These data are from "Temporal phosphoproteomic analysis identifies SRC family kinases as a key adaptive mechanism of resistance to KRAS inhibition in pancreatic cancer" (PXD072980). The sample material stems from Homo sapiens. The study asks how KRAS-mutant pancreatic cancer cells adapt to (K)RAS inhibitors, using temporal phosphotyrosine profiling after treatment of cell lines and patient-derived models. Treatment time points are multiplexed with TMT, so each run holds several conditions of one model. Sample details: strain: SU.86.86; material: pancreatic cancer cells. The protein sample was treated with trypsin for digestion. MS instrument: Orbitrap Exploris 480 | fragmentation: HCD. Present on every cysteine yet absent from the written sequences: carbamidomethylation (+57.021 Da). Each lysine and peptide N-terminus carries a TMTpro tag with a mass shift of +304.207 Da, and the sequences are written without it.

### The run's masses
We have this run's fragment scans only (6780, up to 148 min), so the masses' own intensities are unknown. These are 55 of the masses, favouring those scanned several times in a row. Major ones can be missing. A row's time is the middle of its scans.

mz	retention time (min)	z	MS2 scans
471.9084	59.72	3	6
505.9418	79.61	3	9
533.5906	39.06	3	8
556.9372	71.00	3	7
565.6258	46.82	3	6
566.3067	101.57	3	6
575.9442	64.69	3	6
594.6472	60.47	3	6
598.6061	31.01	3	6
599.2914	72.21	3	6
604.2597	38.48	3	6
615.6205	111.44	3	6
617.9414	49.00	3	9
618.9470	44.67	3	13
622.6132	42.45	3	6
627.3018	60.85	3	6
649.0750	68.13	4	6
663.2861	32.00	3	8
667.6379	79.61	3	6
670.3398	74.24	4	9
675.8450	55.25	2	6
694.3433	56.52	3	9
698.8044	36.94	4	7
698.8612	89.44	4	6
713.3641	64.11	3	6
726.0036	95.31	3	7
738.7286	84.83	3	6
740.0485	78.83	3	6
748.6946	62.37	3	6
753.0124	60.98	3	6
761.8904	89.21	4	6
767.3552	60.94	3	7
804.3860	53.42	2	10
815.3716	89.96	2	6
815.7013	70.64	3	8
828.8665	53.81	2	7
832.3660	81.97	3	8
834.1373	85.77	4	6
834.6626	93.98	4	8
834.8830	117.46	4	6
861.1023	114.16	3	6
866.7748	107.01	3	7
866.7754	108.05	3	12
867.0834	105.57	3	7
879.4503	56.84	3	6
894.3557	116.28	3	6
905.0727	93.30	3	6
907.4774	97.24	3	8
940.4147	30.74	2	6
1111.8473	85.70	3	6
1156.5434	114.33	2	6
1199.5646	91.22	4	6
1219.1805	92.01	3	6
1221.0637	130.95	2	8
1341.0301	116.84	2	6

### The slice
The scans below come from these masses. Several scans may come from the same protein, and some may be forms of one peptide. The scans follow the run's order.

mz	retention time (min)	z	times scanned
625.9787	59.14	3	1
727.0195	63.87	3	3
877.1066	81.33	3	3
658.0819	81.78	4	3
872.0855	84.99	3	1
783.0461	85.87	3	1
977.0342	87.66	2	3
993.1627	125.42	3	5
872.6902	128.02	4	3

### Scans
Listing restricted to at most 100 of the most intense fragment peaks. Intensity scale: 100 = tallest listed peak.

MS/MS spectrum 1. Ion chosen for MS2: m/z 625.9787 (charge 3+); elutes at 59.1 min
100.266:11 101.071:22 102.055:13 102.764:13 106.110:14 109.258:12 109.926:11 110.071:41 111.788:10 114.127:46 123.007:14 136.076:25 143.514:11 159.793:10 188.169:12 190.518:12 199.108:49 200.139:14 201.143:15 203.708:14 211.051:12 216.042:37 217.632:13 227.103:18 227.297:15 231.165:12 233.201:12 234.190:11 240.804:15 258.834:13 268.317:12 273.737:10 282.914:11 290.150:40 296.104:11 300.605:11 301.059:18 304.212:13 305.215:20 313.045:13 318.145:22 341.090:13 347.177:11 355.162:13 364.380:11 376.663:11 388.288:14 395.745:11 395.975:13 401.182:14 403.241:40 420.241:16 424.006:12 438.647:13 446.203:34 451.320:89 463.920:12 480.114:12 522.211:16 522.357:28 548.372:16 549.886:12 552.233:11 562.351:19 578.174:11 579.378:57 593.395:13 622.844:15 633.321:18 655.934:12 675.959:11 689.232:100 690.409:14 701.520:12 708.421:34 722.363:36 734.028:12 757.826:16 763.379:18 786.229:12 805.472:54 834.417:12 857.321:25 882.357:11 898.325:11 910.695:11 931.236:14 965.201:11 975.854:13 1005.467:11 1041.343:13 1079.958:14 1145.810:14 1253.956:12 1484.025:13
Assignment: T(ph)S(ph)PALHPEQK (good)
Fragment matches: {"Q immonium": 101.071, "E immonium": 102.055, "H immonium": 110.071, "tag ion": 305.215, "y4^2": 403.241, "y1": 451.320, "y2-NH3": 562.351, "y2": 579.378, "y3-H2O": 690.409, "y3": 708.421, "y4": 805.472}

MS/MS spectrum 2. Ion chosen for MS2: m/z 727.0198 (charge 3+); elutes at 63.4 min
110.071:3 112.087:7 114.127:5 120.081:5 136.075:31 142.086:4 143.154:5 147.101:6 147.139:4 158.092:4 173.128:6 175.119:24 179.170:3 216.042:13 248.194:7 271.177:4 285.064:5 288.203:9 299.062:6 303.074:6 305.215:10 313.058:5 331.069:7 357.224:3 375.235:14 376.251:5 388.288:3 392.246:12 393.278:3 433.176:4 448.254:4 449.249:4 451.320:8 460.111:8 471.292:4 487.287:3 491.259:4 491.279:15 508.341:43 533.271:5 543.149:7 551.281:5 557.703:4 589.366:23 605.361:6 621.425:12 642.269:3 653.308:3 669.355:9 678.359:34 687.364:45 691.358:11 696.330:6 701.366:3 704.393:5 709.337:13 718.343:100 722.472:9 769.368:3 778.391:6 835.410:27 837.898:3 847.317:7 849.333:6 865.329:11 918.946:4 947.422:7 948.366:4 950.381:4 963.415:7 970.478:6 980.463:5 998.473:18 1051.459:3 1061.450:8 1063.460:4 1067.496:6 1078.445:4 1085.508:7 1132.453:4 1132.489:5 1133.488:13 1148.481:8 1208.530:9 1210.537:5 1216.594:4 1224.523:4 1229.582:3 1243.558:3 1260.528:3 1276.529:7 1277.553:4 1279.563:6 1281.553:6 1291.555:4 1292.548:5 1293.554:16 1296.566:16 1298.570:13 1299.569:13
Assignment: SPSDSGYSY(ph)ETIGK (firm)
Fragment matches: {"Y immonium": 136.075, "Y(ph) immonium": 216.042, "tag ion": 305.215, "b1": 392.246, "y1": 451.320, "SY(ph)E internal": 460.111, "b2-H2O": 471.292, "y2": 508.341, "y3": 621.425, "b4": 691.358, "y4": 722.472, "b5": 778.391, "b6": 835.410, "a7": 970.478, "b7-H2O": 980.463, "b7": 998.473, "b8-H2O": 1067.496, "b8": 1085.508}

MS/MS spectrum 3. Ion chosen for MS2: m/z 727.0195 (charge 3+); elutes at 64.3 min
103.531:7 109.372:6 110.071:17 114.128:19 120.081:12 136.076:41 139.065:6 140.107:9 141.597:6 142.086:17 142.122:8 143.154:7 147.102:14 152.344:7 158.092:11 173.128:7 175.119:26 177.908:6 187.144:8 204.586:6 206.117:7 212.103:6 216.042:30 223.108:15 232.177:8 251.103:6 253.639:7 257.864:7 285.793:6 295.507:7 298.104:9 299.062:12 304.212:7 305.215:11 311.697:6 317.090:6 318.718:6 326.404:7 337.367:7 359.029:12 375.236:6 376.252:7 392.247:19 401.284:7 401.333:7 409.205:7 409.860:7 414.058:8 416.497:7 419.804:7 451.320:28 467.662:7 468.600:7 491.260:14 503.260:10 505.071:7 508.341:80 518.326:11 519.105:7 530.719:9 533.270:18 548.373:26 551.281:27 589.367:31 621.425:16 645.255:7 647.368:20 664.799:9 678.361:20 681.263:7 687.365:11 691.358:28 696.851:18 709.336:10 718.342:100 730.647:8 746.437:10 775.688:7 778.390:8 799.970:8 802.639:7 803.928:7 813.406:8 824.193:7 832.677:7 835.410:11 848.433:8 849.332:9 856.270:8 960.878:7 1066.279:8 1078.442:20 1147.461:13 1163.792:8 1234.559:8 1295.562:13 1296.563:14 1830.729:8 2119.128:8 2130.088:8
Same precursor as scan 2. A modification may sit on another residue here, which would move the fragments between the two sites. Shared peaks include scan 2's b1, b4, b5, b6, y1, y2 and y3.
Assignment: SPSDSGY(ph)SYETIGK (firm)
Fragment matches: {"Y immonium": 136.076, "Y(ph) immonium": 216.042, "tag ion": 305.215, "b1": 392.247, "y1": 451.320, "y2": 508.341, "y3": 621.425, "b4": 691.358, "b5": 778.390, "b6": 835.410, "b7": 1078.442, "b8-H2O": 1147.461}

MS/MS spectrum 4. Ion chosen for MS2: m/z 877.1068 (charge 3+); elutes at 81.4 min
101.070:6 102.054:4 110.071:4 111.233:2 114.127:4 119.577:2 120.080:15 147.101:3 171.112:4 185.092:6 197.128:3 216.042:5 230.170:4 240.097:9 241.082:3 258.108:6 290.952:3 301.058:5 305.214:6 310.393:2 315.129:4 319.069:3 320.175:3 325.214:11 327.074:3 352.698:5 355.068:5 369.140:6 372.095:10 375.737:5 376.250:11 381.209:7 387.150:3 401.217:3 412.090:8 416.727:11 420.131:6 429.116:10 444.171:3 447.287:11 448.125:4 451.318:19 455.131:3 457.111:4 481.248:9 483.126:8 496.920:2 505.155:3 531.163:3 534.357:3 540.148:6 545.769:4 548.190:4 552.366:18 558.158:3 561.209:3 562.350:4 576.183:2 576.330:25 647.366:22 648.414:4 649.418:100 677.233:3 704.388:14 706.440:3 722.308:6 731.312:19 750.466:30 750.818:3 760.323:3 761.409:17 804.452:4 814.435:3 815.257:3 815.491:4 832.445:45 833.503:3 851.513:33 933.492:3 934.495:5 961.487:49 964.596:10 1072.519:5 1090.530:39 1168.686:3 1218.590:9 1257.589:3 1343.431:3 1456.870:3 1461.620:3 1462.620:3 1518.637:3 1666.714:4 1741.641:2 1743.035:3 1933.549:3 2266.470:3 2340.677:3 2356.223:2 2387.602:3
Assignment: AAEAGGAEEQY(ph)GFLTTPTK (firm)
Fragment matches: {"Q immonium": 101.070, "E immonium": 102.054, "F immonium": 120.080, "Y(ph) immonium": 216.042, "EQ-H2O internal": 240.097, "EQ internal": 258.108, "Y(ph)G internal": 301.058, "tag ion": 305.214, "EAGG internal": 315.129, "y3^2": 325.214, "EEQ-H2O internal": 369.140, "QY(ph) internal": 372.095, "y4^2": 375.737, "b1": 376.250, "EEQ internal": 387.150, "QY(ph)G internal": 429.116, "b2": 447.287, "Y(ph)GF internal": 448.125, "y1": 451.318, "y2-H2O": 534.357, "y2": 552.366, "EQY(ph)G internal": 558.158, "Y(ph)GFL internal": 561.209, "QY(ph)GF internal": 576.183, "b3": 576.330, "b4": 647.366, "y3": 649.418, "b5": 704.388, "y4": 750.466, "b6": 761.409, "a7": 804.452, "b7-H2O": 814.435, "b7": 832.445, "y5-H2O": 833.503, "y5": 851.513, "a8": 933.492, "b8": 961.487, "y6": 964.596, "b9-H2O": 1072.519, "b9": 1090.530, "y8": 1168.686, "b10": 1218.590, "b11": 1461.620, "b11 M+1": 1462.620, "b12": 1518.637}

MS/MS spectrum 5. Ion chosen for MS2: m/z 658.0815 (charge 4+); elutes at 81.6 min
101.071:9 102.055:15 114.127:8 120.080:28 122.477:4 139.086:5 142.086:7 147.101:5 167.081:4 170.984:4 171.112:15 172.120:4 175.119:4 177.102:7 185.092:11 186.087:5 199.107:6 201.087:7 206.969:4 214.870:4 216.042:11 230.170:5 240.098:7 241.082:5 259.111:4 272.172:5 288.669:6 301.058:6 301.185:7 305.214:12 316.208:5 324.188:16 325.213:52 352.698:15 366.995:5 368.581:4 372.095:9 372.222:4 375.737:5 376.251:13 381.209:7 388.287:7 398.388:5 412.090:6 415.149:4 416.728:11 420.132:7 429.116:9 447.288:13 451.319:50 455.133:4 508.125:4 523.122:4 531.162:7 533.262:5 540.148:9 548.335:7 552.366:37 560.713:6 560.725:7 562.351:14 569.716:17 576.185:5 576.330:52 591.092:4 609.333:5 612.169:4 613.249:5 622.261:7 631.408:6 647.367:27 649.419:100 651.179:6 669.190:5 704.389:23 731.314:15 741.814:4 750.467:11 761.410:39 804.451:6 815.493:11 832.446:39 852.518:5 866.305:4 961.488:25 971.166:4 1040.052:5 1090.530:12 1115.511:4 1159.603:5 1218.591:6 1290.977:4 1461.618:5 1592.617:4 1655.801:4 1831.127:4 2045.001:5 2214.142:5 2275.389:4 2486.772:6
Same neutral mass as scan 4, at another charge and at about the same time. Shared peaks include that scan's b10, b11, y1, y2, y3, y3^2, y4 and y4^2.
Assignment: AAEAGGAEEQY(ph)GFLTTPTK (good)
Fragment matches: {"Q immonium": 101.071, "E immonium": 102.055, "F immonium": 120.080, "TP-CO internal": 171.112, "AGG internal": 186.087, "TP internal": 199.107, "AE internal": 201.087, "Y(ph) immonium": 216.042, "Y(ph)G internal": 301.058, "tag ion": 305.214, "y3-H2O^2": 316.208, "y3^2": 325.213, "QY(ph) internal": 372.095, "y4^2": 375.737, "b1": 376.251, "QY(ph)G internal": 429.116, "b2": 447.288, "y1": 451.319, "a3": 548.335, "y2": 552.366, "QY(ph)GF internal": 576.185, "b3": 576.330, "y3-H2O": 631.408, "b4": 647.367, "y3": 649.419, "b5": 704.389, "y4": 750.467, "b6": 761.410, "a7": 804.451, "b7": 832.446, "b8": 961.488, "b9": 1090.530, "b10": 1218.591, "b11": 1461.618}

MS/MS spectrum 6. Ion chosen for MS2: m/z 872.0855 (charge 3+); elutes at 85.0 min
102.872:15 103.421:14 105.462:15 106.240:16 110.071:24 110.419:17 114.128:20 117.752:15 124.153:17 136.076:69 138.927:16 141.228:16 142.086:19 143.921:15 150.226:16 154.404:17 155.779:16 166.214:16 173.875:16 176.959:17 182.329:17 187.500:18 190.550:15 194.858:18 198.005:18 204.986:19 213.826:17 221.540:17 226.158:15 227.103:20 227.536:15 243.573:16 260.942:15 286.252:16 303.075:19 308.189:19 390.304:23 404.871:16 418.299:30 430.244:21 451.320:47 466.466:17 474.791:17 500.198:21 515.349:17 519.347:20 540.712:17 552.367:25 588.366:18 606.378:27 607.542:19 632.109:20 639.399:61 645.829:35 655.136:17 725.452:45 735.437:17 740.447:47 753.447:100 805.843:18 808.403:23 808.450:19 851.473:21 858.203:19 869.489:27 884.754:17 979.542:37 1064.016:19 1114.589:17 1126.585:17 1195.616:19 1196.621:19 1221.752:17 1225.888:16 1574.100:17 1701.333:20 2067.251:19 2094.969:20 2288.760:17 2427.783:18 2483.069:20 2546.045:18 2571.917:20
Assignment: ITSFPESEGYSY(ph)ETSTK (tentative); ITSFPESEGY(ph)SYETSTK (speculative); ITSFPESEGYS(ph)YETSTK (speculative)
Localization is not certain.
Fragment matches (best match): {"Y immonium": 136.076, "a1": 390.304, "b1": 418.299, "y1": 451.320, "PESEG internal": 500.198, "b2": 519.347, "y2": 552.367, "b3-H2O": 588.366, "b3": 606.378, "y3": 639.399, "a4": 725.452, "b4-H2O": 735.437, "y4": 740.447, "b4": 753.447, "y5-H2O": 851.473, "y5": 869.489, "b6": 979.542, "b8": 1195.616, "b8 M+1": 1196.621}

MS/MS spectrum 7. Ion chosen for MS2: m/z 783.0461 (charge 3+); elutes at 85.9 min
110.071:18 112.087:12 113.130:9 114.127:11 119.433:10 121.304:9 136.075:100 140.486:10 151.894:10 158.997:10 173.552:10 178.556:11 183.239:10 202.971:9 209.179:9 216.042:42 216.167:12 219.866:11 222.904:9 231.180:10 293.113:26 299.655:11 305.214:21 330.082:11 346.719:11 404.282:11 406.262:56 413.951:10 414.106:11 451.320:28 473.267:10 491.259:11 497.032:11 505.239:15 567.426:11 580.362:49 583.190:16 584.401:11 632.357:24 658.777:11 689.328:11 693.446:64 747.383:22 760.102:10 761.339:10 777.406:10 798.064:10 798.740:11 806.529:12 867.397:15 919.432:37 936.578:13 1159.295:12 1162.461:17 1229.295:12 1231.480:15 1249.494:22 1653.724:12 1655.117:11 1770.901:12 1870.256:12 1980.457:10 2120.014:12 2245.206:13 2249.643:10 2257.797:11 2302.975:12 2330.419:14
Assignment: TPEDGDY(ph)SYEIIEK (firm)
Fragment matches: {"Y immonium": 136.075, "Y(ph) immonium": 216.042, "tag ion": 305.214, "b1": 406.262, "y1": 451.320, "y2": 580.362, "b3": 632.357, "y3": 693.446, "b4": 747.383, "y4": 806.529, "b6": 919.432, "b7": 1162.461, "b8-H2O": 1231.480, "b8": 1249.494}

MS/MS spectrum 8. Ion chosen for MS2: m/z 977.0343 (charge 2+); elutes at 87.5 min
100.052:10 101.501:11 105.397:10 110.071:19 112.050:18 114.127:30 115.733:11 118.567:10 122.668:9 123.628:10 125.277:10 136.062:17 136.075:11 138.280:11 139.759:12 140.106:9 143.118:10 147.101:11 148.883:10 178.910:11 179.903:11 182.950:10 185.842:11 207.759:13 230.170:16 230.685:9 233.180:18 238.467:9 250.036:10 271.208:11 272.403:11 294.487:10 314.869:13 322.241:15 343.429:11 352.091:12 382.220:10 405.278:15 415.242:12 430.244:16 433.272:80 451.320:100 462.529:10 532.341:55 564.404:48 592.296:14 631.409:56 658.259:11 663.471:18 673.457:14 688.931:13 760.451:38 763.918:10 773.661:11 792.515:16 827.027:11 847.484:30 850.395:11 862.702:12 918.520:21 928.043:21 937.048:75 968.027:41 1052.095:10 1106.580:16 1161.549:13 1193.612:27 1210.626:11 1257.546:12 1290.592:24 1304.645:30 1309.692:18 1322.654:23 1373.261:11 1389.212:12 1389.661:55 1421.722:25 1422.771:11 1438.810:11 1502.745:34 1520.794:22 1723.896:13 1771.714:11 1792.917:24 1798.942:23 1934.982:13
Assignment: QVVESAY(ph)EVIK (firm)
Fragment matches: {"Y immonium": 136.075, "a1": 405.278, "b1": 433.272, "y1": 451.320, "b2": 532.341, "y2": 564.404, "b3": 631.409, "y3": 663.471, "b4": 760.451, "y4": 792.515, "b5": 847.484, "b6": 918.520, "precursor-H3PO4^2": 928.043, "precursor-H2O^2": 968.027, "y6": 1106.580, "b7": 1161.549, "y7": 1193.612, "b8": 1290.592, "y8-H2O": 1304.645, "y8": 1322.654, "b9": 1389.661, "y9": 1421.722, "b10": 1502.745, "y10": 1520.794}

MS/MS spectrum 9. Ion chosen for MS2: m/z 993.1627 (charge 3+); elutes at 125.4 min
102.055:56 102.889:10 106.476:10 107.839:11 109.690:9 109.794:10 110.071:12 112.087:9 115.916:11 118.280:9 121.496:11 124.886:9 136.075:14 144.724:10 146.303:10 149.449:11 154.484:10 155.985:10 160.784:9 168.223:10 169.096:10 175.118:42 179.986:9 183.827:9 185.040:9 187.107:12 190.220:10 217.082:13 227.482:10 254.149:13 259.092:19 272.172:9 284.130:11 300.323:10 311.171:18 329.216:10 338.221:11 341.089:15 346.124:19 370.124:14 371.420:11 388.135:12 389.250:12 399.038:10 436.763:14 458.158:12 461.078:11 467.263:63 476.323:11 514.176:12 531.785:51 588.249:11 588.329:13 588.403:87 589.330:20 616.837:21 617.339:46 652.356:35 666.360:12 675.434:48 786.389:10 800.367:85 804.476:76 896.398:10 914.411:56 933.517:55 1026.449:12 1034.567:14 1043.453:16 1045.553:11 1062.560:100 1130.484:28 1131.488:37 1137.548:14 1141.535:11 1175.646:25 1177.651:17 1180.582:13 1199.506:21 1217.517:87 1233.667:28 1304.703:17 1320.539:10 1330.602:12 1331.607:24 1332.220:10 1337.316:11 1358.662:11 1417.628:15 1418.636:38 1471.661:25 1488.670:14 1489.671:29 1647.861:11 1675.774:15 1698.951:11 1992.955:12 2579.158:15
Assignment: GLISEEELGASVASLSSENPY(ph)ATIR (firm)
Fragment matches: {"E immonium": 102.055, "R-NH3 immonium": 112.087, "Y immonium": 136.075, "SV-H2O internal": 169.096, "y1": 175.118, "SV internal": 187.107, "SE internal": 217.082, "EE internal": 259.092, "PY(ph) internal": 341.089, "SEE internal": 346.124, "EEE-H2O internal": 370.124, "EEE internal": 388.135, "y3": 389.250, "b3": 588.403, "b4": 675.434, "y6": 800.367, "b5": 804.476, "y7-H2O": 896.398, "y7": 914.411, "b6": 933.517, "a7": 1034.567, "y8": 1043.453, "b7": 1062.560, "y9": 1130.484, "y9 M+1": 1131.488, "b8": 1175.646, "y10-H2O": 1199.506, "y10": 1217.517, "y11": 1330.602, "y12": 1417.628, "y13": 1488.670, "b14": 1647.861}

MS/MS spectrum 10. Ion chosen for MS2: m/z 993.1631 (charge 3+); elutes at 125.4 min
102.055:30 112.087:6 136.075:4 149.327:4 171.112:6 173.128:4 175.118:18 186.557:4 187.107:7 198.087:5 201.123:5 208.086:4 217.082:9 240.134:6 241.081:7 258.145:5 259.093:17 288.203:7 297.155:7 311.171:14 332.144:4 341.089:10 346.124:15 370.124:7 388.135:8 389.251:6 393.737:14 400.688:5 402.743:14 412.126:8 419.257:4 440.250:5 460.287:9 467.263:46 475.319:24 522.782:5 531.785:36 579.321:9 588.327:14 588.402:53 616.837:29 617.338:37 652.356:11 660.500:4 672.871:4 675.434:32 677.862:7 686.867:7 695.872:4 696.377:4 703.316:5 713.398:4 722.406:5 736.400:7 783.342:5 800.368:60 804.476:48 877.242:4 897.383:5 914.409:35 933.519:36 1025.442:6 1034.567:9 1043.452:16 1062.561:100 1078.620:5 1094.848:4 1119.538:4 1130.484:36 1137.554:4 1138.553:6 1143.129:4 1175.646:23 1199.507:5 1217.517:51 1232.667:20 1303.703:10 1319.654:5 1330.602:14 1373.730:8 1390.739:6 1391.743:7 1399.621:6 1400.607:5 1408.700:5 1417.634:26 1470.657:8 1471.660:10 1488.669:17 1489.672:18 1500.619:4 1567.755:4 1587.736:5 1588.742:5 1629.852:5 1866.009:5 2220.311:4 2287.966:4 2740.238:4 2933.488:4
Same precursor as scan 9 and at about the same time. The peaks in common include scan 9's y6, y7, y8, y9, y10, y11, y12 and y13.
Assignment: GLISEEELGASVASLSSENPY(ph)ATIR (firm)
Fragment matches: {"E immonium": 102.055, "R-NH3 immonium": 112.087, "Y immonium": 136.075, "LG internal": 171.112, "IS-CO internal": 173.128, "y1": 175.118, "SV internal": 187.107, "IS internal": 201.123, "SE internal": 217.082, "ASV-H2O internal": 240.134, "EE-H2O internal": 241.081, "ASV internal": 258.145, "EE internal": 259.093, "y2": 288.203, "PY(ph) internal": 341.089, "SEE internal": 346.124, "EEE-H2O internal": 370.124, "EEE internal": 388.135, "y3": 389.251, "y6^2": 400.688, "PY(ph)A internal": 412.126, "y4": 460.287, "b2": 475.319, "b3": 588.402, "b4": 675.434, "y5": 703.316, "y6-NH3": 783.342, "y6": 800.368, "b5": 804.476, "y7-NH3": 897.383, "y7": 914.409, "b6": 933.519, "y8-H2O": 1025.442, "a7": 1034.567, "y8": 1043.452, "b7": 1062.561, "y9": 1130.484, "b8": 1175.646, "y10-H2O": 1199.507, "y10": 1217.517, "b9": 1232.667, "b10": 1303.703, "y11": 1330.602, "b11": 1390.739, "b11 M+1": 1391.743, "y12-H2O": 1399.621, "y12-NH3": 1400.607, "y12": 1417.634, "y13-H2O": 1470.657, "y13-H2O M+1": 1471.660, "y13": 1488.669, "y13 M+1": 1489.672, "y14": 1587.736, "y14 M+1": 1588.742, "b14-H2O": 1629.852}

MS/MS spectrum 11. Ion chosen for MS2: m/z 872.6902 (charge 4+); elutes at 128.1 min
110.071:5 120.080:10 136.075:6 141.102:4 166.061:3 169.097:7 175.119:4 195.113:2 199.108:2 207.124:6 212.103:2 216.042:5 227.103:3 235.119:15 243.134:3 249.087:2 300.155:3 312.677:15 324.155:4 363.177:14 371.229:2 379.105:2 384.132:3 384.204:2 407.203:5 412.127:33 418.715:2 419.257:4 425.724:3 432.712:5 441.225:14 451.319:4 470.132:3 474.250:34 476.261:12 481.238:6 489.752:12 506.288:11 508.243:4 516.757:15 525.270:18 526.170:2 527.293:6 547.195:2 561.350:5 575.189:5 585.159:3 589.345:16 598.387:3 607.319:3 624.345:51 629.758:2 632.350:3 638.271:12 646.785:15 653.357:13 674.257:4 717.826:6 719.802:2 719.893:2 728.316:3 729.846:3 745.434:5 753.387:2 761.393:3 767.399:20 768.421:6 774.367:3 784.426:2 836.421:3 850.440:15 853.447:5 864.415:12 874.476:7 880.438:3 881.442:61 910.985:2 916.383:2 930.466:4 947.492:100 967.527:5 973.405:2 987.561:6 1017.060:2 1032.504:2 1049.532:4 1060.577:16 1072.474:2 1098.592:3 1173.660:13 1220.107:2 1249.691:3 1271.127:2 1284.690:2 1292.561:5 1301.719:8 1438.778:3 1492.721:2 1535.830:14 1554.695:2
Assignment: NSFNNPAY(ph)YVLEGVPHQLLPPEPPSPAR (firm)
Fragment matches: {"H immonium": 110.071, "F immonium": 120.080, "Y immonium": 136.075, "PA-CO internal": 141.102, "PA internal": 169.097, "y1": 175.119, "PP internal": 195.113, "PE-CO internal": 199.108, "PH-CO internal": 207.124, "NP internal": 212.103, "Y(ph) immonium": 216.042, "PE internal": 227.103, "PH internal": 235.119, "LE internal": 243.134, "LEG internal": 300.155, "y6^2": 312.677, "PPE internal": 324.155, "PHQ internal": 363.177, "PAY(ph) internal": 412.127, "b1": 419.257, "y8^2": 425.724, "y9^2": 474.250, "PHQL internal": 476.261, "b2": 506.288, "PEPPS internal": 508.243, "NPAY(ph) internal": 526.170, "y5": 527.293, "PAY(ph)Y internal": 575.189, "PHQLL internal": 589.345, "y6-NH3": 607.319, "y6": 624.345, "b3": 653.357, "PAY(ph)YV internal": 674.257, "y13^2": 719.893, "y7": 753.387, "b4": 767.399, "y14^2": 768.421, "y8": 850.440, "a5": 853.447, "b5-NH3": 864.415, "b5": 881.442, "y17^2": 910.985, "y9-NH3": 930.466, "y9": 947.492, "y18^2": 967.527, "y19^2": 1017.060, "b7-NH3": 1032.504, "b7": 1049.532, "y10": 1060.577, "y20^2": 1098.592, "y11": 1173.660, "y21^2": 1220.107, "b19^2": 1271.127, "y12-NH3": 1284.690, "b8": 1292.561, "y12": 1301.719, "y13": 1438.778, "y14": 1535.830, "b10": 1554.695}

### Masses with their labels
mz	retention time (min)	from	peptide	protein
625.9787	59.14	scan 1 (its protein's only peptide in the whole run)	T(ph)S(ph)PALHPEQK	ASCC2 (rests on one peptide)
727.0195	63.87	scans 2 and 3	SPSDSGYSY(ph)ETIGK	MAP1B
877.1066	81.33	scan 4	AAEAGGAEEQY(ph)GFLTTPTK	MAP1B
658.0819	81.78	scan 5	AAEAGGAEEQY(ph)GFLTTPTK	MAP1B
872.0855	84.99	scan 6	ITSFPESEGYSY(ph)ETSTK (site uncertain)	MAP1B
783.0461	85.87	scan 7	TPEDGDY(ph)SYEIIEK	MAP1B
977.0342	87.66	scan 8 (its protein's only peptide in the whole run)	QVVESAY(ph)EVIK	LDHA (rests on one peptide)
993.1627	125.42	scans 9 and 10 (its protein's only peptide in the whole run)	GLISEEELGASVASLSSENPY(ph)ATIR	PEAR1 (rests on one peptide)
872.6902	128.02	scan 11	NSFNNPAY(ph)YVLEGVPHQLLPPEPPSPAR	INPPL1

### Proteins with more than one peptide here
- Scans 2, 3, 4, 5, 6 and 7: 4 peptides of Microtubule-associated protein 1B (MAP1B, P46821). These scans cover residues 1052-1070, 1915-1928, 1932-1945 and 2014-2030 of its 2468 residues.